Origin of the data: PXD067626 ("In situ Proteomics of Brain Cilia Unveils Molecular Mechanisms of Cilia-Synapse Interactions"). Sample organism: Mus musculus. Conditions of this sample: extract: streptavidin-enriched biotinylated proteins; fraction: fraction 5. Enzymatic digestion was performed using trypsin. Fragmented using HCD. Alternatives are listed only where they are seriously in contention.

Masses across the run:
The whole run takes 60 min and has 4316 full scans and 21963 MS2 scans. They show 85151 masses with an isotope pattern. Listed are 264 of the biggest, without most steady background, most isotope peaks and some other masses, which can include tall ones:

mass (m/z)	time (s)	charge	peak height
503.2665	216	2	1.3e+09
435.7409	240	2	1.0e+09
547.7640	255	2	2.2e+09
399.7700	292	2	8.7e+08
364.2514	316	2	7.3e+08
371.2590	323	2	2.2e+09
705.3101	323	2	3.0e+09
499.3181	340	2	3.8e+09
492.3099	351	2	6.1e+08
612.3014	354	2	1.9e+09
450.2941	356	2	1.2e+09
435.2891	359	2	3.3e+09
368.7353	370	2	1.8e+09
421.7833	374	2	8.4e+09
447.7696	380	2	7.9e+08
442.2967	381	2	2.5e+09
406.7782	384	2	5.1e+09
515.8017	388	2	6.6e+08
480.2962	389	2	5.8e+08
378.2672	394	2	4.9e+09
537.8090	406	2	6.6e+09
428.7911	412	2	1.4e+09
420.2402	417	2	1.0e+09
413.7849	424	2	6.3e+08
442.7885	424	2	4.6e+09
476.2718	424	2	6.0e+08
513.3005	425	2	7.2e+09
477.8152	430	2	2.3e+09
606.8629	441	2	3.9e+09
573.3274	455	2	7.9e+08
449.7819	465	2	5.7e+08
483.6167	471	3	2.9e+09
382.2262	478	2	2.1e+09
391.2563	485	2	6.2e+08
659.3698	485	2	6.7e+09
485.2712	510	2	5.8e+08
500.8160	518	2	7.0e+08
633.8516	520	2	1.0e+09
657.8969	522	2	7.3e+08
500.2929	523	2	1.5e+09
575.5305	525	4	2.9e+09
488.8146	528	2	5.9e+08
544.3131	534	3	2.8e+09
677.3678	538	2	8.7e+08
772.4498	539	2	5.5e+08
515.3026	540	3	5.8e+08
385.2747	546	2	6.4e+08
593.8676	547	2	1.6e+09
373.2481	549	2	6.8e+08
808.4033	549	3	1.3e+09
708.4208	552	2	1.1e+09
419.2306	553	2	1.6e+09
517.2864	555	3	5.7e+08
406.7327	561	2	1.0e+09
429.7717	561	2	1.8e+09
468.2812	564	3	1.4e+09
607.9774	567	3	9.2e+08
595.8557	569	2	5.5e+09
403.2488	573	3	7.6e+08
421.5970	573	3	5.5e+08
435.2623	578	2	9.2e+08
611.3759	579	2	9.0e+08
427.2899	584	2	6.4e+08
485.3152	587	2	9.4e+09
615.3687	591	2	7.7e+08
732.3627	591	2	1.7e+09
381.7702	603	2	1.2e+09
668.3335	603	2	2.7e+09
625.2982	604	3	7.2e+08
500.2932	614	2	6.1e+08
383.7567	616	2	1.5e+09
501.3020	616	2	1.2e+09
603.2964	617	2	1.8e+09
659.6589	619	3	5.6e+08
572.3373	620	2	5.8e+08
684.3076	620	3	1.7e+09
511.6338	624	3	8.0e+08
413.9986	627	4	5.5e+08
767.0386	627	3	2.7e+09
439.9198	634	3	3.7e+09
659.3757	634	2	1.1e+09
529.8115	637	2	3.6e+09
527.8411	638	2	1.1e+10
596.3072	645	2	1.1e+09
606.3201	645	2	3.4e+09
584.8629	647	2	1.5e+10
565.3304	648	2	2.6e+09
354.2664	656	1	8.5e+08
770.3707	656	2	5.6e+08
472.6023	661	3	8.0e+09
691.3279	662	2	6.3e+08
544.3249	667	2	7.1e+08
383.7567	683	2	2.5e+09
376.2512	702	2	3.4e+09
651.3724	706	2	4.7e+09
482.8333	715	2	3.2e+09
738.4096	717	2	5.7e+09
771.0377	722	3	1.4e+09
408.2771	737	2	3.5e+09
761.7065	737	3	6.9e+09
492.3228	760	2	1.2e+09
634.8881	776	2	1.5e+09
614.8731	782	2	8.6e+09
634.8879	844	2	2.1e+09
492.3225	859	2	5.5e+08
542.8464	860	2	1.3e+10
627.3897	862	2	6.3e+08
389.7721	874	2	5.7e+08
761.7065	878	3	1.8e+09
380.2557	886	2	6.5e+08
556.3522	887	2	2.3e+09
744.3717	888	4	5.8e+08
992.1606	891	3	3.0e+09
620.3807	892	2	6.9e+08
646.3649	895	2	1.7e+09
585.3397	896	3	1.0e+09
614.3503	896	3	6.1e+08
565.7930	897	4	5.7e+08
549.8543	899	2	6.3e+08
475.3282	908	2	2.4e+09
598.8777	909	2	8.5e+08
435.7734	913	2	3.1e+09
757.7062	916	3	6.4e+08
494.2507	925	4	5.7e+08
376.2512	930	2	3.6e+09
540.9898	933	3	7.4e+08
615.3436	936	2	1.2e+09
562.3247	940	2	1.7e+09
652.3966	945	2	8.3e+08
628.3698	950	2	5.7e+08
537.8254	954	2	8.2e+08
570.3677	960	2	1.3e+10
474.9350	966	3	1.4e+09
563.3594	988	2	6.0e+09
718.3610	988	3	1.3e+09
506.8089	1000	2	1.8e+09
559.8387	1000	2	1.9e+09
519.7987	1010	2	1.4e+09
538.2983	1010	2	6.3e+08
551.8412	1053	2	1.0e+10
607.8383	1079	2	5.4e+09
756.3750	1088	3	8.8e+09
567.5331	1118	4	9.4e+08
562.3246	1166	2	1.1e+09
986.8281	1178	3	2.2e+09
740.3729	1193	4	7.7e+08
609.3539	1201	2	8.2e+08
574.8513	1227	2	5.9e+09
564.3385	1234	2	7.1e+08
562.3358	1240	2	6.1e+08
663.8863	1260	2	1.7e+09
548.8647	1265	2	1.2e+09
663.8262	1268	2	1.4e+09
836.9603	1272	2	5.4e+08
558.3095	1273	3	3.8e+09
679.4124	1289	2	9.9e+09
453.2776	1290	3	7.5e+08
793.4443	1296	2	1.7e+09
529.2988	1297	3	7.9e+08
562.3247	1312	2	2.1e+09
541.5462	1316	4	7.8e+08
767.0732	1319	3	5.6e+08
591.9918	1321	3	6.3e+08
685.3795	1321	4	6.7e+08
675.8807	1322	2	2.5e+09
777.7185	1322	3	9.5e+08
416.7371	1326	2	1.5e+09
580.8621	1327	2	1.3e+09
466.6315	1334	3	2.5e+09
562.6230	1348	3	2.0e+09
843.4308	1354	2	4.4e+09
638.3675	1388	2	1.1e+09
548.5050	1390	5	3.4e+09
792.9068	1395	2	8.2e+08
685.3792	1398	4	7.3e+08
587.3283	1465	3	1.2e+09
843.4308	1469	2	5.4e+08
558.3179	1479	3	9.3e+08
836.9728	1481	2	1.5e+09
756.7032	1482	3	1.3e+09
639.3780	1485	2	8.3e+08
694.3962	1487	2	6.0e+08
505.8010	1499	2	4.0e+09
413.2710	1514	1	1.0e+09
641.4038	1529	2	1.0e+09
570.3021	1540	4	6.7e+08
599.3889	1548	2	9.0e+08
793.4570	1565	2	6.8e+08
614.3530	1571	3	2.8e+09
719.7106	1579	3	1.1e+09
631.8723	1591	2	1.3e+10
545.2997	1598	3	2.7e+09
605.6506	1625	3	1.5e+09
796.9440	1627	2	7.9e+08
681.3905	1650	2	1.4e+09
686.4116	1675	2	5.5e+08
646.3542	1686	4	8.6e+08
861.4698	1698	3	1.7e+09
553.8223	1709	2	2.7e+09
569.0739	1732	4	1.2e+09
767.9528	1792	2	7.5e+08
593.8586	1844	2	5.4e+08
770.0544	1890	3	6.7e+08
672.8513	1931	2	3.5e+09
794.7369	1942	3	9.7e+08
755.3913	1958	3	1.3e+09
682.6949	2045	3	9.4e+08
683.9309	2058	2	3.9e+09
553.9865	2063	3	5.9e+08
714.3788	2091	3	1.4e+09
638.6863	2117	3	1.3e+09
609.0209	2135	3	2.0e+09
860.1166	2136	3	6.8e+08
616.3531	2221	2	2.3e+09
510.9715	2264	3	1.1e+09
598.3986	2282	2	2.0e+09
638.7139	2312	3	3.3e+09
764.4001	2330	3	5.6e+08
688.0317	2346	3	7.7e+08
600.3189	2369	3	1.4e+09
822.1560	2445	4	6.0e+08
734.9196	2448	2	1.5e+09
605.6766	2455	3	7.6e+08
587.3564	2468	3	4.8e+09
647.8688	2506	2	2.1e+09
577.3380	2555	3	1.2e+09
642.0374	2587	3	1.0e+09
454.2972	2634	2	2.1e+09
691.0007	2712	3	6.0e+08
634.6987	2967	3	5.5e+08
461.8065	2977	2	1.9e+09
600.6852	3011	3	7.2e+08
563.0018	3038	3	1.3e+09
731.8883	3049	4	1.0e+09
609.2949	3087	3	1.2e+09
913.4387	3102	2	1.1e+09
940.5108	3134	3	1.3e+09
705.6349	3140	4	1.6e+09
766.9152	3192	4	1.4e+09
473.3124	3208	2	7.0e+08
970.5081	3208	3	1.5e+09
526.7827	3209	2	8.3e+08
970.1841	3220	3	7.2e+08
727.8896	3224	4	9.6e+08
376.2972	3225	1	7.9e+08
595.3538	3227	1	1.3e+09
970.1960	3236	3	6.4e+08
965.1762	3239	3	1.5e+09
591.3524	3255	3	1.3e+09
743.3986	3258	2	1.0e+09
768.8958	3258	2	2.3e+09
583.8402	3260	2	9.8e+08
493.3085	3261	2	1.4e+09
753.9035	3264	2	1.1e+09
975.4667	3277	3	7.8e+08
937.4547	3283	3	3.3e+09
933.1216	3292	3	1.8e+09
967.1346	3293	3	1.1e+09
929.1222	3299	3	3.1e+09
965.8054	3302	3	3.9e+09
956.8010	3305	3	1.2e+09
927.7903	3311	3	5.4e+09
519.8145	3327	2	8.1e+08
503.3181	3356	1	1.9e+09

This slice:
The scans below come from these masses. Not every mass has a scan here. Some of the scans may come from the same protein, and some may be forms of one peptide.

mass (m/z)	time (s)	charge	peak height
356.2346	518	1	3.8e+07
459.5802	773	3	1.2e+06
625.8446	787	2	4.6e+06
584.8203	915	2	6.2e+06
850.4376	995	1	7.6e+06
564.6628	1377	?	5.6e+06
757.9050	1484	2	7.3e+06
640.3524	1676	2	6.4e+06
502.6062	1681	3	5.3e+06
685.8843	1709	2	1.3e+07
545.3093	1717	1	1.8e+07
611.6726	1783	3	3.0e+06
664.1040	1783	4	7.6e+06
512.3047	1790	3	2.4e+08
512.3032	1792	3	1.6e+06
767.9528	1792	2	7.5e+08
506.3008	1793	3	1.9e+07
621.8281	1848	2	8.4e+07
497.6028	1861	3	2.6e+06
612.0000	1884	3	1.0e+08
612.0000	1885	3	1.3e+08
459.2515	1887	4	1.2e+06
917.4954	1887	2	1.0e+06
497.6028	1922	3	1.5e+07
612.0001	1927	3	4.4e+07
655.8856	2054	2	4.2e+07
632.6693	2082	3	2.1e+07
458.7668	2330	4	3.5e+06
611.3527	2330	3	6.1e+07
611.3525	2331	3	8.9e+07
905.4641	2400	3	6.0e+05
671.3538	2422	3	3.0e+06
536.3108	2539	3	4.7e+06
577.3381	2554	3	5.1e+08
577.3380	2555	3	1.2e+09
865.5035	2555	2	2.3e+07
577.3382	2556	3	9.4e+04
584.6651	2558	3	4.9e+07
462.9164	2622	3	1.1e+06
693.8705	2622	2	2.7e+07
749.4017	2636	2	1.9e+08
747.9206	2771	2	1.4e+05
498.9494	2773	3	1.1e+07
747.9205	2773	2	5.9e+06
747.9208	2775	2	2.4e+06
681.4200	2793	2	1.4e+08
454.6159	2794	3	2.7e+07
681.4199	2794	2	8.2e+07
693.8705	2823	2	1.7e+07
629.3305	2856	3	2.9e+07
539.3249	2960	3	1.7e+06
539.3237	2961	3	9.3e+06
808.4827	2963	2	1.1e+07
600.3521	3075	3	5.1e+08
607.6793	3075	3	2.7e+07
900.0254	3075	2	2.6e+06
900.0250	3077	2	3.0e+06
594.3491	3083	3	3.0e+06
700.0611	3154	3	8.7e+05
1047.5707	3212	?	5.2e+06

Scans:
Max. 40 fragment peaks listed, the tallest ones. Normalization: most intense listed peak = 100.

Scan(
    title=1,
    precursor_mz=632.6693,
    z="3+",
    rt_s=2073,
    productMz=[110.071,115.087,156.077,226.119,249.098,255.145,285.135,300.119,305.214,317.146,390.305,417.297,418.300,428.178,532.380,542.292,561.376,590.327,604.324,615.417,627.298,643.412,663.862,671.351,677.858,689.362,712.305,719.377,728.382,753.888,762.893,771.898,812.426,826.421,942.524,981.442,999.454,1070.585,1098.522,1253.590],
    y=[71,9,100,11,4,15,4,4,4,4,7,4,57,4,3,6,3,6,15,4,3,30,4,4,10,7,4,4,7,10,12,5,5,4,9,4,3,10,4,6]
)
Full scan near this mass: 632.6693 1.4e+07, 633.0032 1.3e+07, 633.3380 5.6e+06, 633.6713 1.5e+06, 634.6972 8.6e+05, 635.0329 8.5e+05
Peak assignments:
mz,ion
156.077,y1
255.145,y2
542.292,y5
689.362,y6
826.421,y7
1253.590,y11
627.298,y11(2+)
418.300,b1
643.412,b3
942.524,b6
1070.585,b7
604.324,b8(2+)
677.858,b9(2+)
728.382,b10(2+)
771.898,b11(2+)
671.351,y6-H2O
719.377,b10-H2O(2+)
762.893,b11-H2O(2+)
812.426,b12-H2O(2+)
390.305,a1
615.417,a3
226.119,internal PQ
285.135,internal HF
300.119,internal PSD
428.178,internal QPSD
712.305,internal PSDQHF
110.071,Imm-H
305.214,whole tag
Top hit: [TMTpro]-LPQPSDQHFTSVVH
How sure: 99%
Protein: Unconventional myosin-VI (Myo6, Q64331)

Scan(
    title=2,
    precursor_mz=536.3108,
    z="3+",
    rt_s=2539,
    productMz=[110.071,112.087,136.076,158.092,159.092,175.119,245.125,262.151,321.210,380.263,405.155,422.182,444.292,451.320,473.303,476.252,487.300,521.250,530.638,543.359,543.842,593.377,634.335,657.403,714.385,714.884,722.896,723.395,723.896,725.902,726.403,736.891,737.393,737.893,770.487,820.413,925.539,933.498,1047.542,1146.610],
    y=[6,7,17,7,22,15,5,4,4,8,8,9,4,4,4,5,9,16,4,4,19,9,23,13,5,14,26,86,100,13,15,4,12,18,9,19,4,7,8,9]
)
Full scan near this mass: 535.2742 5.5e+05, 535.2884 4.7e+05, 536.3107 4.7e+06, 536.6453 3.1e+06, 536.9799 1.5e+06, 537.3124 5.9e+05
Peak assignments:
mz,ion
175.119,y1
262.151,y2
422.182,y3
521.250,y4
634.335,y5
820.413,y6
933.498,y7
1047.542,y8
1146.610,y9
487.300,b5(2+)
543.842,b6(2+)
593.377,b7(2+)
158.092,y1-NH3
245.125,y2-NH3
405.155,y3-NH3
543.359,b2-NH3
657.403,b3-NH3
770.487,b4-NH3
530.638,parent-NH3(3+)
112.087,Imm-R-NH3
159.092,Imm-W
Top hit: [TMTpro]-RVNLWLVC[Carbamidomethyl]SR
How sure: 99%
Protein: Unconventional myosin-VI (Myo6, Q64331)

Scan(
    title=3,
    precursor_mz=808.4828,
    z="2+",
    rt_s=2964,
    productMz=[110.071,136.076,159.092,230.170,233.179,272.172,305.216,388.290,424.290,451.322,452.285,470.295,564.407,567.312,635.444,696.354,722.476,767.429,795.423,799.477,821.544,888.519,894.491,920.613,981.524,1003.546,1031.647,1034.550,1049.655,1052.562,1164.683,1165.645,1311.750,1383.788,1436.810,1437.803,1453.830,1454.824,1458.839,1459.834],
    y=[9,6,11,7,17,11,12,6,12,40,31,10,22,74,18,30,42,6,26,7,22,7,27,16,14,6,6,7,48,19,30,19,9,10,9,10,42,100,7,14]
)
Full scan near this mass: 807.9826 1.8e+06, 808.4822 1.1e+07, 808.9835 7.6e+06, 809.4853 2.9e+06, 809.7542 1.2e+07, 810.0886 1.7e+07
Peak assignments:
mz,ion
451.322,y1
564.407,y2
635.444,y3
722.476,y4
821.544,y5
920.613,y6
1049.655,y7
1164.683,y8
452.285,b1
567.312,b2
696.354,b3
795.423,b4
894.491,b5
981.524,b6
1052.562,b7
1165.645,b8
1031.647,y7-H2O
1034.550,b7-H2O
424.290,a1
767.429,a4
799.477,parent-H2O(2+)
305.216,whole tag
Top hit: [TMTpro]-FN[Deamidated]EVVSALK[TMTpro]
How sure: 99%
Protein: Unconventional myosin-VI (Myo6, Q64331)

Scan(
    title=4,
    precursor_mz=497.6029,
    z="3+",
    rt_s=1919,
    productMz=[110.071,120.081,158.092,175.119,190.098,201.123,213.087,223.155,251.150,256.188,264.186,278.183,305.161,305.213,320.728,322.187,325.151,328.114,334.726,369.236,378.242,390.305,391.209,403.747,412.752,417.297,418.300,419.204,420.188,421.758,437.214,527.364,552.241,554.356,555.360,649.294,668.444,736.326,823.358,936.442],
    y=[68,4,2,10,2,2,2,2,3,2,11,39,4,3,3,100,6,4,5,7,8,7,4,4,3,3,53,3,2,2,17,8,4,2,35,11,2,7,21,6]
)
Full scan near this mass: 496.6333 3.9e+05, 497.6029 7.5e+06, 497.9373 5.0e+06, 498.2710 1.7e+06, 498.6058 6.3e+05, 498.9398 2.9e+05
Peak assignments:
mz,ion
175.119,y1
322.187,y2
437.214,y3
552.241,y4
649.294,y5
325.151,y5(2+)
736.326,y6
823.358,y7
936.442,y8
418.300,b1
555.360,b2
278.183,b2(2+)
668.444,b3
334.726,b3(2+)
378.242,b4(2+)
421.758,b5(2+)
158.092,y1-NH3
305.161,y2-NH3
419.204,y3-H2O
420.188,y3-NH3
369.236,b4-H2O(2+)
412.752,b5-H2O(2+)
390.305,a1
527.364,a2
201.123,internal LS
213.087,internal PD
223.155,internal HL-CO
251.150,internal HL
328.114,internal PDN[Deamidated]
110.071,Imm-H
120.081,Imm-F
305.213,whole tag
Top hit: [TMTpro]-LHLSSPDN[Deamidated]FR
How sure: 99%
Protein: Unconventional myosin-VI (Myo6, Q64331)

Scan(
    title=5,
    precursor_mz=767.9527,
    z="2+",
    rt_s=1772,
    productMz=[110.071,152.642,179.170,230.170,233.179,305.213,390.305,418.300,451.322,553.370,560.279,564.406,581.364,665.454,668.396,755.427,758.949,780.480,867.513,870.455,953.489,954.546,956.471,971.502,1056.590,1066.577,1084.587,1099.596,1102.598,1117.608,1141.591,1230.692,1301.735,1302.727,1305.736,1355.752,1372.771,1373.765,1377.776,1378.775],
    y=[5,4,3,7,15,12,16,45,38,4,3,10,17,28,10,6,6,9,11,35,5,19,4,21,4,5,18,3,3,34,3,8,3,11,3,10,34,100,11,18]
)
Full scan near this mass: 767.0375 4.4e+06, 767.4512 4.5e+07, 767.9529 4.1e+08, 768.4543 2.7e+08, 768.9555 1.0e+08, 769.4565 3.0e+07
Peak assignments:
mz,ion
451.322,y1
564.406,y2
665.454,y3
780.480,y4
867.513,y5
954.546,y6
1117.608,y7
418.300,b1
581.364,b2
668.396,b3
755.427,b4
870.455,b5
971.502,b6
1084.587,b7
1099.596,y7-H2O
953.489,b6-H2O
1066.577,b7-H2O
390.305,a1
553.370,a2
1056.590,a7
758.949,parent-H2O(2+)
305.213,whole tag
Top hit: [TMTpro]-IYSSDTIK[TMTpro]
How sure: 99%
Protein: Unconventional myosin-VI (Myo6, Q64331)

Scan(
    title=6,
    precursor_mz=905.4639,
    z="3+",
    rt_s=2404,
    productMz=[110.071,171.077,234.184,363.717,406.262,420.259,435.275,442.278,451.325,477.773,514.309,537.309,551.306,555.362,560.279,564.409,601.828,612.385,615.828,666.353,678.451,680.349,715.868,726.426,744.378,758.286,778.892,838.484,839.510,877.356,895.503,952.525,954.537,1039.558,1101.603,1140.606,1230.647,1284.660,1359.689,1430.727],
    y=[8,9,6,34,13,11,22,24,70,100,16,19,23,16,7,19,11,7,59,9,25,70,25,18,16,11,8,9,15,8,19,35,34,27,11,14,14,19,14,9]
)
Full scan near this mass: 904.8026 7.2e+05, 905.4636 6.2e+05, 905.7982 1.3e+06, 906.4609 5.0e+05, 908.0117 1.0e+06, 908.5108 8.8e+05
Peak assignments:
mz,ion
451.325,y1
564.409,y2
678.451,y3
838.484,y4
895.503,y5
952.525,y6
1039.558,y7
1140.606,y8
1284.660,y10
442.278,b1
555.362,b2
612.385,b3
726.426,b4
363.717,b4(2+)
839.510,b5
420.259,b5(2+)
954.537,b6
477.773,b6(2+)
1101.603,b7
551.306,b7(2+)
1230.647,b8
615.828,b8(2+)
1359.689,b9
680.349,b9(2+)
1430.727,b10
715.868,b10(2+)
744.378,b11(2+)
778.892,b12-H2O(2+)
110.071,Imm-H
Top hit: [TMTpro]-HLGNIDFEEAGSTSGGC[Carbamidomethyl]NLK[TMTpro]
How sure: 99%
Protein: Unconventional myosin-VI (Myo6, Q64331)

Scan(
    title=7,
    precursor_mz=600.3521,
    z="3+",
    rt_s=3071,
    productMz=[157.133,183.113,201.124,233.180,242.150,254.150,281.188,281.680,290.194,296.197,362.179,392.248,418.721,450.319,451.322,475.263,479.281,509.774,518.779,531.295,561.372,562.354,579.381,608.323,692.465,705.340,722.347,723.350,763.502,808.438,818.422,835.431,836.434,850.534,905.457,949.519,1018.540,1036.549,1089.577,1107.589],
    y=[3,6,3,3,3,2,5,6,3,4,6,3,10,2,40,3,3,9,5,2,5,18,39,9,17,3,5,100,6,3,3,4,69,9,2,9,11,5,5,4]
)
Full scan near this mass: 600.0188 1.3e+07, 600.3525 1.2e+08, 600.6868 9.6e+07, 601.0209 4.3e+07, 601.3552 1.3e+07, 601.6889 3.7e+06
Peak assignments:
mz,ion
451.322,y1
579.381,y2
290.194,y2(2+)
692.465,y3
763.502,y4
850.534,y5
392.248,b1
479.281,b2
608.323,b3
723.350,b4
836.434,b5
949.519,b6
1036.549,b7
1107.589,b8
561.372,y2-H2O
562.354,y2-NH3
281.680,y2-NH3(2+)
705.340,b4-H2O
818.422,b5-H2O
1018.540,b7-H2O
1089.577,b8-H2O
808.438,a5
183.113,internal LS-H2O
201.124,internal LS
242.150,internal LQ
Top hit: [TMTpro]-SSEDLLSALQK[TMTpro]
How sure: 99%
Protein: Unconventional myosin-VI (Myo6, Q64331)

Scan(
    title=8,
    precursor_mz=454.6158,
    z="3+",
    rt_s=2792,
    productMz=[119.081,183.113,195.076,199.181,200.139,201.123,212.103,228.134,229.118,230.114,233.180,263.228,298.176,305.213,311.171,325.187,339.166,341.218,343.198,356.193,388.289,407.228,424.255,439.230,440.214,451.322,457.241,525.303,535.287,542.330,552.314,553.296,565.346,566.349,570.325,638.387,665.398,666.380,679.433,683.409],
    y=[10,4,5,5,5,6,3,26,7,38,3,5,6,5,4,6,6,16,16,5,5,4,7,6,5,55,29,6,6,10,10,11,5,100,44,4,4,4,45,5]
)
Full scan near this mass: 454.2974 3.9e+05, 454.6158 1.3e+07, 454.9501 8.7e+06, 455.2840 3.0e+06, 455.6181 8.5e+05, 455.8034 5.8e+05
Peak assignments:
mz,ion
451.322,y1
566.349,y2
679.433,y3
230.114,b2
343.198,b3
457.241,b4
570.325,b5
683.409,b6
212.103,b2-H2O
325.187,b3-H2O
439.230,b4-H2O
440.214,b4-NH3
552.314,b5-H2O
553.296,b5-NH3
665.398,b6-H2O
666.380,b6-NH3
542.330,a5
200.139,internal LN-CO
201.123,internal LD-CO
228.134,internal LN
229.118,internal LD
341.218,internal LNL
356.193,internal QLN
305.213,whole tag
Top hit: TQLNLLLDK[TMTpro]
How sure: 99%
Protein: Unconventional myosin-VI (Myo6, Q64331)

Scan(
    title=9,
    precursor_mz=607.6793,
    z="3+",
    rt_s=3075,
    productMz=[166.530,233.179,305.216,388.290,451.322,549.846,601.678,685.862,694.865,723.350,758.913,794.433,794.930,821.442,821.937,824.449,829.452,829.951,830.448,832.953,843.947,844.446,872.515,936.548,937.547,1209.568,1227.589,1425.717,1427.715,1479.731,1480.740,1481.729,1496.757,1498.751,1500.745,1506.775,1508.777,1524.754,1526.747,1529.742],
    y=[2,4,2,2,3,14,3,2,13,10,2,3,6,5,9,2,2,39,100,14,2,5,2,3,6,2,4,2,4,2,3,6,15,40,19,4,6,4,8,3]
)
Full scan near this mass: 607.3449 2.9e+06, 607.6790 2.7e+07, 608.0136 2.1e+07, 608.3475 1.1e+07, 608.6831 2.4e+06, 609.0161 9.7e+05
Peak assignments: no ion series assigned
Top hit: no reliable match

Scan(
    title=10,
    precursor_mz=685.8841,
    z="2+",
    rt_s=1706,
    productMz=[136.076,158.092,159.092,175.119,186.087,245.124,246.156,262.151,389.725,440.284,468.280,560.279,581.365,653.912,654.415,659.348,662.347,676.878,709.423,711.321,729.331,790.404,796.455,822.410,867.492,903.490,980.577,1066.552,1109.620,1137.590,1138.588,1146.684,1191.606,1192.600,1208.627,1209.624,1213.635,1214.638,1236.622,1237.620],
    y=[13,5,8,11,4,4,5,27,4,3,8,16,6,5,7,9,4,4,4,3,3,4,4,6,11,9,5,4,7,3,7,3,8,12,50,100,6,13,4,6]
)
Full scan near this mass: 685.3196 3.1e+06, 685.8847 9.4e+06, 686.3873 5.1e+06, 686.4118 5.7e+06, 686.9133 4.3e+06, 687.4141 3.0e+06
Peak assignments:
mz,ion
175.119,y1
262.151,y2
662.347,y6
790.404,y7
903.490,y8
468.280,b1
581.365,b2
709.423,b3
796.455,b4
867.492,b5
980.577,b6
1109.620,b7
158.092,y1-NH3
245.124,y2-NH3
440.284,a1
676.878,parent-H2O(2+)
136.076,Imm-Y
Top hit: [TMTpro]-YLQSAIESR
How sure: 99%
Protein: Unconventional myosin-VI (Myo6, Q64331)

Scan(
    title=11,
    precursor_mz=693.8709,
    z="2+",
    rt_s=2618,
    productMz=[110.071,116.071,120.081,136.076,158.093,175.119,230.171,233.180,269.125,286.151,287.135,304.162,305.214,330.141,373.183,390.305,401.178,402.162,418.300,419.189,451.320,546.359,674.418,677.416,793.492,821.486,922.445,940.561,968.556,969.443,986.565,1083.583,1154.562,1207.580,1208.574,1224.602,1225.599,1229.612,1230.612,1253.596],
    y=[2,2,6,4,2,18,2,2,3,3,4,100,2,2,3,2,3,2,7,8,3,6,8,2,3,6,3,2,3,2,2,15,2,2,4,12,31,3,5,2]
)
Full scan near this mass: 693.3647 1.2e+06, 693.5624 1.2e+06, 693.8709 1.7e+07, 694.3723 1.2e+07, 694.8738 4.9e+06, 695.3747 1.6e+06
Peak assignments:
mz,ion
175.119,y1
304.162,y2
419.189,y3
969.443,y7
418.300,b1
546.359,b2
674.418,b3
821.486,b4
968.556,b5
1083.583,b6
158.093,y1-NH3
286.151,y2-H2O
287.135,y2-NH3
401.178,y3-H2O
402.162,y3-NH3
390.305,a1
793.492,a4
940.561,a5
120.081,Imm-F
305.214,whole tag
Top hit: [TMTpro]-LQQFFN[Deamidated]ER
How sure: 99%
Protein: Unconventional myosin-VI (Myo6, Q64331)

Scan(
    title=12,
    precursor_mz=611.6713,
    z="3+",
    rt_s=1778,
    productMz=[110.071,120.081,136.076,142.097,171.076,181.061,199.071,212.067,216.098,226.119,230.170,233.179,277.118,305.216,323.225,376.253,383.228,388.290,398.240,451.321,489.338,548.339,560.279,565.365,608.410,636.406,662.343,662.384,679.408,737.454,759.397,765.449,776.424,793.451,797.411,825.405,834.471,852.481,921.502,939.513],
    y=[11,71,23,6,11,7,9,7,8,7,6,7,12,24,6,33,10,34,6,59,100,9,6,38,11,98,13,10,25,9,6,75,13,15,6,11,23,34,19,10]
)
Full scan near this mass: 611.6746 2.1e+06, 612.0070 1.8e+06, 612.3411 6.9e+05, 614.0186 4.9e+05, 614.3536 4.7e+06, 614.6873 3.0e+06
Peak assignments:
mz,ion
451.321,y1
565.365,y2
679.408,y3
793.451,y4
376.253,b1
489.338,b2
636.406,b3
765.449,b4
852.481,b5
939.513,b6
548.339,y2-NH3
662.384,y3-NH3
776.424,y4-NH3
834.471,b5-H2O
921.502,b6-H2O
608.410,a3
737.454,a4
216.098,internal TN
277.118,internal FE
120.081,Imm-F
305.216,whole tag
Top hit: [TMTpro]-ALFESSTNNNK[TMTpro]
How sure: 99%
Protein: Unconventional myosin-VI (Myo6, Q64331)

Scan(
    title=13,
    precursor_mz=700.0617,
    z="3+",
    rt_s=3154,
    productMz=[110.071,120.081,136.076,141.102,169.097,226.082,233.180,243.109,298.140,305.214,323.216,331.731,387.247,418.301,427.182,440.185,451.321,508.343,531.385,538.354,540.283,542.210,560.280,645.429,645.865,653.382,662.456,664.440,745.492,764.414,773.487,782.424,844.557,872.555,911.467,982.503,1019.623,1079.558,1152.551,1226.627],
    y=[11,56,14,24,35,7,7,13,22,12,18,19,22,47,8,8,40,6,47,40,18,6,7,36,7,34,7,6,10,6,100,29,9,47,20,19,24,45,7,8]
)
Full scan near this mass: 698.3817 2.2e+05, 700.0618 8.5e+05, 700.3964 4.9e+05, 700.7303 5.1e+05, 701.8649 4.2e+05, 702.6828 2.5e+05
Peak assignments:
mz,ion
451.321,y1
538.354,y2
653.382,y3
782.424,y4
911.467,y5
982.503,y6
1079.558,y7
540.283,y7(2+)
1226.627,y8
418.301,b1
531.385,b2
645.429,b3
773.487,b4
872.555,b5
1019.623,b6
764.414,y4-H2O
745.492,a4
844.557,a5
141.102,internal PA-CO
169.097,internal PA
243.109,internal NQ
298.140,internal PAE
427.182,internal PAEE
542.210,internal PAEED
120.081,Imm-F
305.214,whole tag
Top hit: [TMTpro]-LINQVFPAEEDSK[TMTpro]
How sure: 99%
Protein: Unconventional myosin-VI (Myo6, Q64331)

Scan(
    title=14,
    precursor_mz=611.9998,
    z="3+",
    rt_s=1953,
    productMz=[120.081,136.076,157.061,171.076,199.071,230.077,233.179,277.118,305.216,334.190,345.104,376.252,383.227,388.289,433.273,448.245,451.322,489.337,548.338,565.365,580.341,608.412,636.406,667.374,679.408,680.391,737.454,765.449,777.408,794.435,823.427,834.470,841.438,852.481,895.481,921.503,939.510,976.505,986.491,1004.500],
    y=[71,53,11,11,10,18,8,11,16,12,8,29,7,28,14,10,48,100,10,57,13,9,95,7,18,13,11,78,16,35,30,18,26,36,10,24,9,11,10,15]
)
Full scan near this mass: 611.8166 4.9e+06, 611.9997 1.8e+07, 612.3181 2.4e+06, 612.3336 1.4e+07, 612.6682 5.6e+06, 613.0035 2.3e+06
Against scan 12, this peptide measures about 0.99 Da heavier. The peaks in common include that scan's b1, b2, b3, b4, b5, b6, y1 and y2. Moved by the same mass: scan 12's y3 to 680.391, y4 to 794.435.
Peak assignments:
mz,ion
451.322,y1
565.365,y2
680.391,y3
794.435,y4
895.481,y5
448.245,y5(2+)
376.252,b1
489.337,b2
636.406,b3
765.449,b4
852.481,b5
939.510,b6
548.338,y2-NH3
777.408,y4-NH3
834.470,b5-H2O
921.503,b6-H2O
608.412,a3
737.454,a4
230.077,internal NN[Deamidated]
277.118,internal FE
120.081,Imm-F
305.216,whole tag
Top hit: [TMTpro]-ALFESSTNN[Deamidated]NK[TMTpro]
How sure: 80%
Also possible: [TMTpro]-ALFESSTN[Deamidated]NNK[TMTpro] - 15%
Same sequence; the site is what is uncertain.
Protein: Unconventional myosin-VI (Myo6, Q64331)

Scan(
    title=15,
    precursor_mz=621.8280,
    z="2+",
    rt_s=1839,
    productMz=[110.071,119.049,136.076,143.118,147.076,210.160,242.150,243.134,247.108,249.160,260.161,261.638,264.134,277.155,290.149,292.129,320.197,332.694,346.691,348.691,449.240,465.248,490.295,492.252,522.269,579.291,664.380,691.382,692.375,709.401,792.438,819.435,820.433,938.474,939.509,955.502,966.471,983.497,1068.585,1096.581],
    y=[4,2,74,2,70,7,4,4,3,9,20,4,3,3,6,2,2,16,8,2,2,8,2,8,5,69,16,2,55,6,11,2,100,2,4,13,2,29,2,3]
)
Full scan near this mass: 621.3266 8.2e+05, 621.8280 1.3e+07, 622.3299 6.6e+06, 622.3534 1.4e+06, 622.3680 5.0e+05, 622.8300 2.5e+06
Peak assignments:
mz,ion
147.076,y1
260.161,y2
465.248,b1
522.269,b2
579.291,b3
692.375,b4
820.433,b5
983.497,b6
1096.581,b7
242.150,y2-H2O
243.134,y2-NH3
966.471,b6-NH3
664.380,a4
792.438,a5
955.502,a6
1068.585,a7
249.160,internal YL-CO
264.134,internal QY-CO
277.155,internal YL
292.129,internal QY
136.076,Imm-Y
Top hit: [TMTpro]-C[Carbamidomethyl]GGIQYLQ
How sure: 99%
Protein: Unconventional myosin-VI (Myo6, Q64331)

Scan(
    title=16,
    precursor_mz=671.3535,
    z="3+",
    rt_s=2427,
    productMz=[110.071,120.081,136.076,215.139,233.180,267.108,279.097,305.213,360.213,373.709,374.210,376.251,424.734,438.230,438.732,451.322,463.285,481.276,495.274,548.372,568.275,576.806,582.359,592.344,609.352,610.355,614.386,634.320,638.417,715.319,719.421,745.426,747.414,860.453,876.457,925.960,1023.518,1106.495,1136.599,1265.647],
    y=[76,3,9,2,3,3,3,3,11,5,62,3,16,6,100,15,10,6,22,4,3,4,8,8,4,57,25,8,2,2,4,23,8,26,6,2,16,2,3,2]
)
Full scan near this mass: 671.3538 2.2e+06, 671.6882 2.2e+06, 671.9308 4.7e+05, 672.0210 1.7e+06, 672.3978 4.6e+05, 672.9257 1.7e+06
Peak assignments:
mz,ion
451.322,y1
614.386,y2
745.426,y3
860.453,y4
1023.518,y5
1136.599,y6
1265.647,y7
376.251,b1
463.285,b2
610.355,b3
747.414,b4
374.210,b4(2+)
876.457,b5
438.732,b5(2+)
495.274,b6(2+)
576.806,b7(2+)
634.320,b8(2+)
592.344,b3-H2O
582.359,a3
719.421,a4
267.108,internal HE
279.097,internal YN[Deamidated]
110.071,Imm-H
120.081,Imm-F
136.076,Imm-Y
305.213,whole tag
Top hit: [TMTpro]-ASFHELYN[Deamidated]MYK[TMTpro]
How sure: 99%
Protein: Unconventional myosin-VI (Myo6, Q64331)

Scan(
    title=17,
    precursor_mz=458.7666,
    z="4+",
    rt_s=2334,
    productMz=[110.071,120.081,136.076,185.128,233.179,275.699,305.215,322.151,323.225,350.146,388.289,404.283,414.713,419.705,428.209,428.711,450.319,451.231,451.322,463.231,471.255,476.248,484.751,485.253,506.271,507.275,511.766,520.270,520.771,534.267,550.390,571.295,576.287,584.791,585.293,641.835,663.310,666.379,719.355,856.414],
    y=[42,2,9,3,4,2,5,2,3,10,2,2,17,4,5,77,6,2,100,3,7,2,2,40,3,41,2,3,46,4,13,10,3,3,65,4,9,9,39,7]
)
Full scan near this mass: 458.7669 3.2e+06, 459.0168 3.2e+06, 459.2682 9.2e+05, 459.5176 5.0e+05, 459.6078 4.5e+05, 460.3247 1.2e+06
Peak assignments:
mz,ion
451.322,y1
550.390,y2
275.699,y2(2+)
507.275,b2
719.355,b4
856.414,b5
428.711,b5(2+)
485.253,b6(2+)
520.771,b7(2+)
585.293,b8(2+)
641.835,b9(2+)
419.705,b5-H2O(2+)
476.248,b6-H2O(2+)
511.766,b7-H2O(2+)
576.287,b8-H2O(2+)
185.128,internal LA
350.146,internal PDH
451.231,internal HLAE
463.231,internal PDHL
534.267,internal PDHLA
663.310,internal PDHLAE
110.071,Imm-H
305.215,whole tag
Top hit: [TMTpro]-SDPDHLAELVK[TMTpro]
How sure: 99%
Protein: Unconventional myosin-VI (Myo6, Q64331)

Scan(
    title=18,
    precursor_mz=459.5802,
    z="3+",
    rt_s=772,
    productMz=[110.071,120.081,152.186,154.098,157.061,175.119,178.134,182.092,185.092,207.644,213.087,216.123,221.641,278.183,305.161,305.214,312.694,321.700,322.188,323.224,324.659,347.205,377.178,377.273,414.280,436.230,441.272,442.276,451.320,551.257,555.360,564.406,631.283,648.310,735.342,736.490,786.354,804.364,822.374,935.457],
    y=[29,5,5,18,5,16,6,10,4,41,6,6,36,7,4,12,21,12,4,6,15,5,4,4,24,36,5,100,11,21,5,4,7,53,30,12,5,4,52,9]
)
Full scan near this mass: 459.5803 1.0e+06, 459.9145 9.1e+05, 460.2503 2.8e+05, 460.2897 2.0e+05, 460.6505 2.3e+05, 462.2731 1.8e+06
Relative to scan 4, the neutral mass is about 114.07 Da lighter. Shared peaks include that scan's y1 and y2. Moved by the same mass: scan 4's y8 to 822.374 (y7 here).
Peak assignments:
mz,ion
175.119,y1
322.188,y2
436.230,y3
551.257,y4
648.310,y5
324.659,y5(2+)
735.342,y6
822.374,y7
935.457,y8
442.276,b1
221.641,b1(2+)
555.360,b2
278.183,b2(2+)
321.700,b3(2+)
305.161,y2-NH3
631.283,y5-NH3
804.364,y7-H2O
312.694,b3-H2O(2+)
414.280,a1
185.092,internal SP
213.087,internal PD
110.071,Imm-H
120.081,Imm-F
305.214,whole tag
Top hit: [TMTpro]-HLSSPDNFR
How sure: 99%
Protein: Unconventional myosin-VI (Myo6, Q64331)

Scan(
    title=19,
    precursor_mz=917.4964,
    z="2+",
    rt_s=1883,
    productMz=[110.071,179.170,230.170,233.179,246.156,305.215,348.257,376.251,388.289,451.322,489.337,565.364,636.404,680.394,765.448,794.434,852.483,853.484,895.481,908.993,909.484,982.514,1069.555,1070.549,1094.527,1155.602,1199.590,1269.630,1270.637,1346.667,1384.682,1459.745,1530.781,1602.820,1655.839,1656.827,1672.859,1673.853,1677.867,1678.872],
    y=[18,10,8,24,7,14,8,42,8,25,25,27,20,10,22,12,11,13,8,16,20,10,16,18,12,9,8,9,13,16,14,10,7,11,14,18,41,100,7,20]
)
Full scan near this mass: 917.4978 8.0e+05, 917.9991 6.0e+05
Relative to scan 12, this peptide measures about 0.99 Da heavier. The peaks in common include that scan's b1, b2, b3, b4, b5, y1 and y2. Shifted by that mass: that scan's y3 to 680.394, y4 to 794.434.
Peak assignments:
mz,ion
451.322,y1
565.364,y2
680.394,y3
794.434,y4
895.481,y5
982.514,y6
1069.555,y7
376.251,b1
489.337,b2
636.404,b3
765.448,b4
852.483,b5
1269.630,b9
348.257,a1
305.215,whole tag
1070.549,y7 iso1
Top hit: [TMTpro]-ALFESSTNN[Deamidated]NK[TMTpro]
How sure: 95%
Protein: Unconventional myosin-VI (Myo6, Q64331)

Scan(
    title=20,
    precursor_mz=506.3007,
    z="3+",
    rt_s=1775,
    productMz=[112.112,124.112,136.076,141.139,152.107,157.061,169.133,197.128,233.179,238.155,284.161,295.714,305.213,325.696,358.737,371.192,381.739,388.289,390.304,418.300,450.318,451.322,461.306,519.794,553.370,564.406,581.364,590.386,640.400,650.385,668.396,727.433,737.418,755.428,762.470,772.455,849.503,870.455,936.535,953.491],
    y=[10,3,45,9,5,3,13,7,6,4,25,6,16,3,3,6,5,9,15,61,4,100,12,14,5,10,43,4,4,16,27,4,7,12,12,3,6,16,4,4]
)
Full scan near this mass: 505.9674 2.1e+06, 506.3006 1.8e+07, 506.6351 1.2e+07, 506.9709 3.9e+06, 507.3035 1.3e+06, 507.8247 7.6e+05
Compared with scan 5, the neutral mass is about 18.01 Da lighter. Recurring here: that scan's b1, b2, b3, b4, b5, y1 and y2. Shifted by that mass: scan 5's b6 to 953.491, y4 to 762.470, y5 to 849.503, y6 to 936.535.
Peak assignments:
mz,ion
451.322,y1
564.406,y2
762.470,y4
381.739,y4(2+)
849.503,y5
936.535,y6
418.300,b1
581.364,b2
668.396,b3
755.428,b4
870.455,b5
953.491,b6
650.385,b3-H2O
737.418,b4-H2O
390.304,a1
553.370,a2
640.400,a3
727.433,a4
169.133,internal T[Dehydrated]I-CO
197.128,internal T[Dehydrated]I
136.076,Imm-Y
305.213,whole tag
Top hit: [TMTpro]-IYSSDT[Dehydrated]IK[TMTpro]
How sure: 85%
Also possible: anything else - 15%
Protein: Unconventional myosin-VI (Myo6, Q64331)

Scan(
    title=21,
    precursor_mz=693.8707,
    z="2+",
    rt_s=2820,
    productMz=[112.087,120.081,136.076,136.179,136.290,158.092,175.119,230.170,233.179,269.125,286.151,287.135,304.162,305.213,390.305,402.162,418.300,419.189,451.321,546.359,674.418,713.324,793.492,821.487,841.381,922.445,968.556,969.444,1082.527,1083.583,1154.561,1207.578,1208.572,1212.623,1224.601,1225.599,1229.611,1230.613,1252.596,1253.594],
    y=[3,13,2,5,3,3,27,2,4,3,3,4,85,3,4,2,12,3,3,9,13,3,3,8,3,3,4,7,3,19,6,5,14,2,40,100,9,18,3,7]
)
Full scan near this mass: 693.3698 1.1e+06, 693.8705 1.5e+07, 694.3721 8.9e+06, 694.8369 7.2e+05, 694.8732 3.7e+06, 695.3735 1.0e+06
The same precursor as scan 11, but 3 min later. Shared peaks include scan 11's b3, b4, b5, b6, y1, y2, y3 and y7.
Peak assignments:
mz,ion
175.119,y1
304.162,y2
419.189,y3
713.324,y5
841.381,y6
969.444,y7
418.300,b1
546.359,b2
674.418,b3
821.487,b4
968.556,b5
1083.583,b6
1212.623,b7
158.092,y1-NH3
286.151,y2-H2O
287.135,y2-NH3
402.162,y3-NH3
390.305,a1
793.492,a4
112.087,Imm-R-NH3
120.081,Imm-F
305.213,whole tag
Top hit: [TMTpro]-LQQFFN[Deamidated]ER
How sure: 99%
Protein: Unconventional myosin-VI (Myo6, Q64331)

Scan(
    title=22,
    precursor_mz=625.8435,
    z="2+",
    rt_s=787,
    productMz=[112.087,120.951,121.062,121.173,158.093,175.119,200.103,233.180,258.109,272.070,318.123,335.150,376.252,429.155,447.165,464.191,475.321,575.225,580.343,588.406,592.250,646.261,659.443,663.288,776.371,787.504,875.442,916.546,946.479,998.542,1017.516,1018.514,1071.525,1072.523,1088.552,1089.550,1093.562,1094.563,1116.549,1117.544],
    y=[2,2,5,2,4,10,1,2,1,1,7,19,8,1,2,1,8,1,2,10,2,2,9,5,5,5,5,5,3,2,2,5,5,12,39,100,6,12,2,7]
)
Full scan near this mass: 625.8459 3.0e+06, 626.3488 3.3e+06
Peak assignments:
mz,ion
175.119,y1
335.150,y2
464.191,y3
592.250,y4
663.288,y5
776.371,y6
875.442,y7
376.252,b1
475.321,b2
588.406,b3
659.443,b4
787.504,b5
916.546,b6
158.093,y1-NH3
318.123,y2-NH3
447.165,y3-NH3
575.225,y4-NH3
646.261,y5-NH3
112.087,Imm-R-NH3
Top hit: [TMTpro]-AVLAQEC[Carbamidomethyl]R
How sure: 99%
Protein: Unconventional myosin-VI (Myo6, Q64331)

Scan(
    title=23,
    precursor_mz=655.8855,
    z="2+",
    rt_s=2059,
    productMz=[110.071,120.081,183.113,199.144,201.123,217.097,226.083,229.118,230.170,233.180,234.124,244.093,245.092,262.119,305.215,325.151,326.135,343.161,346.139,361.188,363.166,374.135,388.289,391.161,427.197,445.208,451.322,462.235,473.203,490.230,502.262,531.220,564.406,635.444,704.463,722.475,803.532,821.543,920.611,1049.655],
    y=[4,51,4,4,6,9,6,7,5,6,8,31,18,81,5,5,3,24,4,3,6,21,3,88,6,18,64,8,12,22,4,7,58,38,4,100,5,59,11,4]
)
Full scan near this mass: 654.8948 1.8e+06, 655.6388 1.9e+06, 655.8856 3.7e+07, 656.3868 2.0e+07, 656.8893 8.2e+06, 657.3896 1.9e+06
Against scan 3, the neutral mass is about 305.19 Da lighter. The peaks in common include scan 3's y1, y2, y3, y4, y5, y6 and y7. Shifted by that mass: that scan's b2 to 262.119, b3 to 391.161, b4 to 490.230.
Peak assignments:
mz,ion
451.322,y1
564.406,y2
635.444,y3
722.475,y4
821.543,y5
920.611,y6
1049.655,y7
262.119,b2
391.161,b3
490.230,b4
704.463,y4-H2O
803.532,y5-H2O
245.092,b2-NH3
374.135,b3-NH3
473.203,b4-NH3
234.124,a2
363.166,a3
462.235,a4
199.144,internal VV
201.123,internal EV-CO
226.083,internal NE-H2O
229.118,internal EV
244.093,internal NE
325.151,internal NEV-H2O
343.161,internal NEV
120.081,Imm-F
305.215,whole tag
Top hit: FNEVVSALK[TMTpro]
How sure: 99%
Protein: Unconventional myosin-VI (Myo6, Q64331)

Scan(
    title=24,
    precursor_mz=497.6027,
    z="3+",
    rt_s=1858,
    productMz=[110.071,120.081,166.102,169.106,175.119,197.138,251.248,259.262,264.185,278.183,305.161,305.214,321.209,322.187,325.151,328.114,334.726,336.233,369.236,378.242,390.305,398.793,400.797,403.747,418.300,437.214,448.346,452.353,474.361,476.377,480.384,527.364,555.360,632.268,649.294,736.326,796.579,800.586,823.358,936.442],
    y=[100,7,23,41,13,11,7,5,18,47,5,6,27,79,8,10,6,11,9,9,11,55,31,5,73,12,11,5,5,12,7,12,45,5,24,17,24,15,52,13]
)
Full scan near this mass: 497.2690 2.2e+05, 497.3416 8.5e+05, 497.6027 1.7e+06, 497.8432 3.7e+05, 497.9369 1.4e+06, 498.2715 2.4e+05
The same precursor as scan 4. The peaks in common include that scan's y1, y2, y3, y5, y5(2+), y6, y7 and y8.
Peak assignments:
mz,ion
175.119,y1
322.187,y2
437.214,y3
649.294,y5
325.151,y5(2+)
736.326,y6
823.358,y7
936.442,y8
418.300,b1
555.360,b2
278.183,b2(2+)
334.726,b3(2+)
378.242,b4(2+)
305.161,y2-NH3
632.268,y5-NH3
369.236,b4-H2O(2+)
390.305,a1
527.364,a2
328.114,internal PDN[Deamidated]
110.071,Imm-H
120.081,Imm-F
305.214,whole tag
Top hit: [TMTpro]-LHLSSPDN[Deamidated]FR
How sure: 99%
Protein: Unconventional myosin-VI (Myo6, Q64331)

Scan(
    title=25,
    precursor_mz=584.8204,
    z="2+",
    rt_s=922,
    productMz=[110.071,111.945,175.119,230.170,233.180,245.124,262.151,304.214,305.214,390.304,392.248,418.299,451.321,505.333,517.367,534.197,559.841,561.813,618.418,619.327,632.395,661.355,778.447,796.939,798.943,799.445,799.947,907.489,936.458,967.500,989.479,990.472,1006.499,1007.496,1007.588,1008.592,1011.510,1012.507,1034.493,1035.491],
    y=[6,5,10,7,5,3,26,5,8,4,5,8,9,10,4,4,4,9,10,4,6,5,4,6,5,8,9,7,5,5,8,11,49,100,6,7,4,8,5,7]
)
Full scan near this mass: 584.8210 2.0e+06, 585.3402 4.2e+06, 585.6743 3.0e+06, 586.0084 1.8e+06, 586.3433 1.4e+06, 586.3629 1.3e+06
Peak assignments:
mz,ion
175.119,y1
262.151,y2
392.248,b1
505.333,b2
618.418,b3
778.447,b4
907.489,b5
245.124,y2-NH3
534.197,y4-NH3
305.214,whole tag
Top hit: [TMTpro]-SLIC[Carbamidomethyl]ESR
How sure: 99%
Protein: Unconventional myosin-VI (Myo6, Q64331)

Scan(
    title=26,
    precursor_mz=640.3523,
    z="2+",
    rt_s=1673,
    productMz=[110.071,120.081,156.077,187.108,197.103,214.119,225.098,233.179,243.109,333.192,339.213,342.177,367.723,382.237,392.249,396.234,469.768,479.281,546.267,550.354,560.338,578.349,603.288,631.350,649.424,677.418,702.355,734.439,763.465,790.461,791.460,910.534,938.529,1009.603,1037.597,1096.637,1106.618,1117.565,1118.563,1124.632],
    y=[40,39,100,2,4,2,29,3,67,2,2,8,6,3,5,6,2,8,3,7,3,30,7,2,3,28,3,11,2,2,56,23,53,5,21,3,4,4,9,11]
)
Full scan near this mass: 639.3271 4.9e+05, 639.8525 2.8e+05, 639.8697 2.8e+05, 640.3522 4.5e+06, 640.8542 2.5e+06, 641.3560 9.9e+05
Peak assignments:
mz,ion
156.077,y1
243.109,y2
342.177,y3
546.267,y5
603.288,y6
702.355,y7
392.249,b1
479.281,b2
578.349,b3
677.418,b4
734.439,b5
791.460,b6
938.529,b7
1037.597,b8
1124.632,b9
225.098,y2-H2O
560.338,b3-H2O
1106.618,b9-H2O
550.354,a3
649.424,a4
763.465,a6
910.534,a7
1009.603,a8
1096.637,a9
631.350,parent-H2O(2+)
187.108,internal SV
214.119,internal VGG
110.071,Imm-H
120.081,Imm-F
Top hit: [TMTpro]-SSVVGGFVSH
How sure: 99%
Protein: Unconventional myosin-VI (Myo6, Q64331)

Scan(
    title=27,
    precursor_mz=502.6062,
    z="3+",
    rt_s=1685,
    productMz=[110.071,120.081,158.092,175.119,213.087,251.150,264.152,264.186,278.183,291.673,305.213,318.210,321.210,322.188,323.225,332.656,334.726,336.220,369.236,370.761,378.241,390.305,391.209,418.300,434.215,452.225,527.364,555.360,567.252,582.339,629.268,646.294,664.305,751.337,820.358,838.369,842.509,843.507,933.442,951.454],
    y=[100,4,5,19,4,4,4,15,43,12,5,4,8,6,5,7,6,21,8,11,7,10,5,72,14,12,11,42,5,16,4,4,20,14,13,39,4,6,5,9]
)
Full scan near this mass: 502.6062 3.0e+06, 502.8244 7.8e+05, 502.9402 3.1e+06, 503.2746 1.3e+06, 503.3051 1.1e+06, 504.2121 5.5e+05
Peak assignments: no ion series assigned
Top hit: no confident match

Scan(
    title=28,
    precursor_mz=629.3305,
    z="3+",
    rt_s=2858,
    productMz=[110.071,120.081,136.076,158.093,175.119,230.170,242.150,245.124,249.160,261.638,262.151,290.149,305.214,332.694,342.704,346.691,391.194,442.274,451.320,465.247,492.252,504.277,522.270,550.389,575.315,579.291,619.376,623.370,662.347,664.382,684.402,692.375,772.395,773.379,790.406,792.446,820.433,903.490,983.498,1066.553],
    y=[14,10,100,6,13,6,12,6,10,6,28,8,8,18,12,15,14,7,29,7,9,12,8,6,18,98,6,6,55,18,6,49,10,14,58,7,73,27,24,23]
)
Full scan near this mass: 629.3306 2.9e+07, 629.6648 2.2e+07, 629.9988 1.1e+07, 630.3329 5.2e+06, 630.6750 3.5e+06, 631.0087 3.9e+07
Against scan 10, the neutral mass is about 515.22 Da heavier. Recurring here: scan 10's y1, y2, y6, y7 and y8. Moved by the same mass: scan 10's b1 to 983.498 (b6 here).
Peak assignments:
mz,ion
175.119,y1
262.151,y2
391.194,y3
504.277,y4
575.315,y5
662.347,y6
790.406,y7
903.490,y8
1066.553,y9
465.247,b1
522.270,b2
579.291,b3
692.375,b4
820.433,b5
983.498,b6
158.093,y1-NH3
245.124,y2-NH3
772.395,y7-H2O
773.379,y7-NH3
664.382,a4
242.150,internal IQ
136.076,Imm-Y
305.214,whole tag
Top hit: [TMTpro]-C[Carbamidomethyl]GGIQYLQSAIESR
How sure: 99%
Protein: Unconventional myosin-VI (Myo6, Q64331)

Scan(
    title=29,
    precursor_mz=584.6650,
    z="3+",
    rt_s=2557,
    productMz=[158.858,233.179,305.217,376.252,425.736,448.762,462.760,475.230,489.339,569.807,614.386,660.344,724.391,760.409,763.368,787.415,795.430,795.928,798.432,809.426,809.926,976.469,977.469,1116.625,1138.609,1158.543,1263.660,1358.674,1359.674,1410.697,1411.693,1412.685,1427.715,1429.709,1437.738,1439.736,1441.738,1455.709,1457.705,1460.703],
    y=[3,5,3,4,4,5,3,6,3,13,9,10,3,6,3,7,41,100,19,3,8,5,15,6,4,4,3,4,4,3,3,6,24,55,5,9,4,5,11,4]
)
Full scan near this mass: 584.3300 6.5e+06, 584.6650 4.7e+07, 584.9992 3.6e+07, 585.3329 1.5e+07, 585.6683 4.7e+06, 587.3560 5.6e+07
Peak assignments: no ion series assigned
Top hit: no peptide assigned

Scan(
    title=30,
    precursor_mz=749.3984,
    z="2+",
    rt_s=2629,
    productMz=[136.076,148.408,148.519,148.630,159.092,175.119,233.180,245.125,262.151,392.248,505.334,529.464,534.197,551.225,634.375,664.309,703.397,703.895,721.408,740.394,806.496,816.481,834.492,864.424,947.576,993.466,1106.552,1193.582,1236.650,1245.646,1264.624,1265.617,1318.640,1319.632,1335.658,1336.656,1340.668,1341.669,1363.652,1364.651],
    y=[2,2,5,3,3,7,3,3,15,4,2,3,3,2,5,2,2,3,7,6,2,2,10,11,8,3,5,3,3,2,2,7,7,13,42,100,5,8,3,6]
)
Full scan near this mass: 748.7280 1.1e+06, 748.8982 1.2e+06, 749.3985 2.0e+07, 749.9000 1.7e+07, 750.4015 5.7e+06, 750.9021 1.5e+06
Against scan 25, the neutral mass is about 329.16 Da heavier. Shared peaks include that scan's b1, b2, y1 and y2. Moved by the same mass: scan 25's b3 to 947.576 (b6 here), b5 to 1236.650 (b8 here).
Peak assignments:
mz,ion
175.119,y1
262.151,y2
551.225,y4
664.309,y5
864.424,y7
993.466,y8
1106.552,y9
392.248,b1
505.334,b2
634.375,b3
721.408,b4
834.492,b5
947.576,b6
1236.650,b8
245.125,y2-NH3
534.197,y4-NH3
703.397,b4-H2O
816.481,b5-H2O
806.496,a5
740.394,parent-H2O(2+)
Top hit: [TMTpro]-SLESLIC[Carbamidomethyl]ESR
How sure: 99%
Protein: Unconventional myosin-VI (Myo6, Q64331)

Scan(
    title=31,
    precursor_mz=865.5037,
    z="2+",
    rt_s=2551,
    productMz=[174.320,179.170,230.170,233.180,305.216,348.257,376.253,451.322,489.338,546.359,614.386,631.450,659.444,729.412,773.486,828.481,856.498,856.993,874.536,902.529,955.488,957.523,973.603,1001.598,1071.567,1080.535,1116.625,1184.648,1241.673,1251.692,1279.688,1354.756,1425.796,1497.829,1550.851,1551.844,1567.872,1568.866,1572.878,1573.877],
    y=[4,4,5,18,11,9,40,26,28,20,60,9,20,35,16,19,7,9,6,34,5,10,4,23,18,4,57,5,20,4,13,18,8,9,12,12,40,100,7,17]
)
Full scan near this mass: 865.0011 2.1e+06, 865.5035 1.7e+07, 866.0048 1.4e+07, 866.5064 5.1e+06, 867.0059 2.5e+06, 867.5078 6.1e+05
Peak assignments:
mz,ion
451.322,y1
614.386,y2
729.412,y3
828.481,y4
957.523,y5
1071.567,y6
1184.648,y7
1241.673,y8
1354.756,y9
376.253,b1
489.338,b2
546.359,b3
659.444,b4
773.486,b5
902.529,b6
1001.598,b7
1116.625,b8
1279.688,b9
348.257,a1
631.450,a4
874.536,a6
973.603,a7
1251.692,a9
856.498,parent-H2O(2+)
856.993,parent-NH3(2+)
305.216,whole tag
Top hit: [TMTpro]-ALGLNEVDYK[TMTpro]
How sure: 99%
Protein: Unconventional myosin-VI (Myo6, Q64331)

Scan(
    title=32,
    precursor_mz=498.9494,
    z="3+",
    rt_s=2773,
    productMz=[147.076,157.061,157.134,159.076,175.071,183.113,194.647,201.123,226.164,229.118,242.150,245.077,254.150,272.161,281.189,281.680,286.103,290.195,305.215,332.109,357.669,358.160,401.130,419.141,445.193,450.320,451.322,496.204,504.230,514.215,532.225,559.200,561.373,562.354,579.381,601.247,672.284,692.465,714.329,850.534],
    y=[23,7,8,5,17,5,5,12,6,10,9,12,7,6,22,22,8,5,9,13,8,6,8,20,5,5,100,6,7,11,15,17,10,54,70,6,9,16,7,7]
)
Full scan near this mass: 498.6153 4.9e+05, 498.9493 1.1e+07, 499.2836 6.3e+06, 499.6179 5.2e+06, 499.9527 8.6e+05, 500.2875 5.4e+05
Against scan 7, this peptide measures about 304.21 Da lighter. Recurring here: scan 7's y1, y2, y2(2+), y3 and y5. Moved by the same mass: scan 7's b2 to 175.071, b4 to 419.141, b5 to 532.225.
Peak assignments:
mz,ion
451.322,y1
226.164,y1(2+)
579.381,y2
290.195,y2(2+)
692.465,y3
850.534,y5
175.071,b2
419.141,b4
532.225,b5
561.373,y2-H2O
562.354,y2-NH3
281.680,y2-NH3(2+)
157.061,b2-H2O
286.103,b3-H2O
401.130,b4-H2O
514.215,b5-H2O
714.329,b7-H2O
147.076,a2
504.230,a5
159.076,internal SA
183.113,internal LS-H2O
201.123,internal LS
229.118,internal DL
242.150,internal LQ
245.077,internal ED
254.150,internal LSA-H2O
272.161,internal LSA
332.109,internal SED
358.160,internal EDL
445.193,internal SEDL
305.215,whole tag
Top hit: SSEDLLSALQK[TMTpro]
How sure: 99%
Protein: Unconventional myosin-VI (Myo6, Q64331)

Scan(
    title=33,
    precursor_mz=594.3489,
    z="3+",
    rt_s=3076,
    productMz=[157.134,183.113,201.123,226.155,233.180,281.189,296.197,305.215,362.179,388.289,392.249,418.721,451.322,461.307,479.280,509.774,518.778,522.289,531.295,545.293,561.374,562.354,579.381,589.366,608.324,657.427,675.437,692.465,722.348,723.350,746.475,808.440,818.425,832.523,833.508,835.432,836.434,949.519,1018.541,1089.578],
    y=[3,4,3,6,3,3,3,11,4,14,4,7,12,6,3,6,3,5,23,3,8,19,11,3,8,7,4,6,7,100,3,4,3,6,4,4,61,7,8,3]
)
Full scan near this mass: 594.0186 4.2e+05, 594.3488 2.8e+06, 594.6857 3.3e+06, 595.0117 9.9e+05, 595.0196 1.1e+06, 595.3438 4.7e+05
Against scan 7, this peptide measures about 18.01 Da lighter. Recurring here: scan 7's b2, b3, b4, b5, b6, y1, y2 and y3. Shifted by that mass: scan 7's b7 to 1018.541, b8 to 1089.578, y5 to 832.523.
Peak assignments:
mz,ion
451.322,y1
579.381,y2
692.465,y3
832.523,y5
392.249,b1
479.280,b2
608.324,b3
723.350,b4
836.434,b5
949.519,b6
1018.541,b7
1089.578,b8
561.374,y2-H2O
562.354,y2-NH3
675.437,y3-NH3
746.475,y4-NH3
818.425,b5-H2O
808.440,a5
183.113,internal LS[Dehydrated]
296.197,internal LLS[Dehydrated]
305.215,whole tag
Top hit: [TMTpro]-SSEDLLS[Dehydrated]ALQK[TMTpro]
How sure: 90%
Protein: Unconventional myosin-VI (Myo6, Q64331)

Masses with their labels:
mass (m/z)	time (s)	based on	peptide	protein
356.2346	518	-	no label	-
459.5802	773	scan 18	[TMTpro]-HLSSPDNFR	Myo6
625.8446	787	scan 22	[TMTpro]-AVLAQEC[Carbamidomethyl]R	Myo6
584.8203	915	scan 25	[TMTpro]-SLIC[Carbamidomethyl]ESR	Myo6
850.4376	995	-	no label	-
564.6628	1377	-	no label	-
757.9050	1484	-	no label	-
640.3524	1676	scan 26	[TMTpro]-SSVVGGFVSH	Myo6
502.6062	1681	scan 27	no label	-
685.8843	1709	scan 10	[TMTpro]-YLQSAIESR	Myo6
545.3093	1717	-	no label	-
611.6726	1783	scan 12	[TMTpro]-ALFESSTNNNK[TMTpro]	Myo6
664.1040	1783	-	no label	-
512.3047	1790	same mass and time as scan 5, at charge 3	[TMTpro]-IYSSDTIK[TMTpro]	Myo6
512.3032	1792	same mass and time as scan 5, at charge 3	[TMTpro]-IYSSDTIK[TMTpro]	Myo6
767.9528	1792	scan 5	[TMTpro]-IYSSDTIK[TMTpro]	Myo6
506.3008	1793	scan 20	[TMTpro]-IYSSDT[Dehydrated]IK[TMTpro]	Myo6
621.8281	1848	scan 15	[TMTpro]-C[Carbamidomethyl]GGIQYLQ	Myo6
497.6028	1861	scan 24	[TMTpro]-LHLSSPDN[Deamidated]FR	Myo6
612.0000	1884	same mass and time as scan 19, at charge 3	[TMTpro]-ALFESSTNN[Deamidated]NK[TMTpro]	Myo6
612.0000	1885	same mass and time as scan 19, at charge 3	[TMTpro]-ALFESSTNN[Deamidated]NK[TMTpro]	Myo6
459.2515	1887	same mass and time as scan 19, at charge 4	[TMTpro]-ALFESSTNN[Deamidated]NK[TMTpro]	Myo6
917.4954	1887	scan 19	[TMTpro]-ALFESSTNN[Deamidated]NK[TMTpro]	Myo6
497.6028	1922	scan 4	[TMTpro]-LHLSSPDN[Deamidated]FR	Myo6
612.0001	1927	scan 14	[TMTpro]-ALFESSTNN[Deamidated]NK[TMTpro] (site uncertain)	Myo6
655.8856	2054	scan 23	FNEVVSALK[TMTpro]	Myo6
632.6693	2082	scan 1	[TMTpro]-LPQPSDQHFTSVVH	Myo6
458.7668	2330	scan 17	[TMTpro]-SDPDHLAELVK[TMTpro]	Myo6
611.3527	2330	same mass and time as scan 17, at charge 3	[TMTpro]-SDPDHLAELVK[TMTpro]	Myo6
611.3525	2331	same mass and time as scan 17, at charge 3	[TMTpro]-SDPDHLAELVK[TMTpro]	Myo6
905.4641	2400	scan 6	[TMTpro]-HLGNIDFEEAGSTSGGC[Carbamidomethyl]NLK[TMTpro]	Myo6
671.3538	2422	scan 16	[TMTpro]-ASFHELYN[Deamidated]MYK[TMTpro]	Myo6
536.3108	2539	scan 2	[TMTpro]-RVNLWLVC[Carbamidomethyl]SR	Myo6
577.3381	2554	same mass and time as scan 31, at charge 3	[TMTpro]-ALGLNEVDYK[TMTpro]	Myo6
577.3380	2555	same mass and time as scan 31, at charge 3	[TMTpro]-ALGLNEVDYK[TMTpro]	Myo6
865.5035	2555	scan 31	[TMTpro]-ALGLNEVDYK[TMTpro]	Myo6
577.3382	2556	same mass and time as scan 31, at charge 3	[TMTpro]-ALGLNEVDYK[TMTpro]	Myo6
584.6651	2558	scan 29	no label	-
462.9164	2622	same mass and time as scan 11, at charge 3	[TMTpro]-LQQFFN[Deamidated]ER	Myo6
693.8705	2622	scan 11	[TMTpro]-LQQFFN[Deamidated]ER	Myo6
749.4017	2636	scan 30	[TMTpro]-SLESLIC[Carbamidomethyl]ESR	Myo6
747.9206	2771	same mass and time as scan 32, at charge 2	SSEDLLSALQK[TMTpro]	Myo6
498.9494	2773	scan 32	SSEDLLSALQK[TMTpro]	Myo6
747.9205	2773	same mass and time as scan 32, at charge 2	SSEDLLSALQK[TMTpro]	Myo6
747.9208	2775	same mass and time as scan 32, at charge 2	SSEDLLSALQK[TMTpro]	Myo6
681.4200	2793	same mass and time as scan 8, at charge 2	TQLNLLLDK[TMTpro]	Myo6
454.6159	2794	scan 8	TQLNLLLDK[TMTpro]	Myo6
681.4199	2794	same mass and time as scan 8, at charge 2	TQLNLLLDK[TMTpro]	Myo6
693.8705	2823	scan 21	[TMTpro]-LQQFFN[Deamidated]ER	Myo6
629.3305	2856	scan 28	[TMTpro]-C[Carbamidomethyl]GGIQYLQSAIESR	Myo6
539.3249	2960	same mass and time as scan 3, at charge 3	[TMTpro]-FN[Deamidated]EVVSALK[TMTpro]	Myo6
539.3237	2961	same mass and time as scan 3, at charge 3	[TMTpro]-FN[Deamidated]EVVSALK[TMTpro]	Myo6
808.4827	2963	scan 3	[TMTpro]-FN[Deamidated]EVVSALK[TMTpro]	Myo6
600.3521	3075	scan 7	[TMTpro]-SSEDLLSALQK[TMTpro]	Myo6
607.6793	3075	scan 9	no label	-
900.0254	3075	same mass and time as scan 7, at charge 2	[TMTpro]-SSEDLLSALQK[TMTpro]	Myo6
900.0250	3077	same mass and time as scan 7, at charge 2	[TMTpro]-SSEDLLSALQK[TMTpro]	Myo6
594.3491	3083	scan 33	[TMTpro]-SSEDLLS[Dehydrated]ALQK[TMTpro]	Myo6
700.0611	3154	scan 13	[TMTpro]-LINQVFPAEEDSK[TMTpro]	Myo6
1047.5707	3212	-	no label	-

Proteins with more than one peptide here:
- Scans 1, 2, 3, 4, 5, 6, 7, 8, 10, 11, 12, 13, 14, 15, 16, 17, 18, 19, 20, 21, 22, 23, 24, 25, 26, 28, 30, 31, 32 and 33: 22 peptides of Unconventional myosin-VI (Myo6, Q64331). These scans cover residues 44-56, 106-113, 218-227, 263-272, 346-365, 480-487, 535-548, 604-613, 619-629, 649-657, 709-719, 741-750, 772-792, 853-861, 905-915, 1001-1008 and 1233-1246 of its 1262 residues.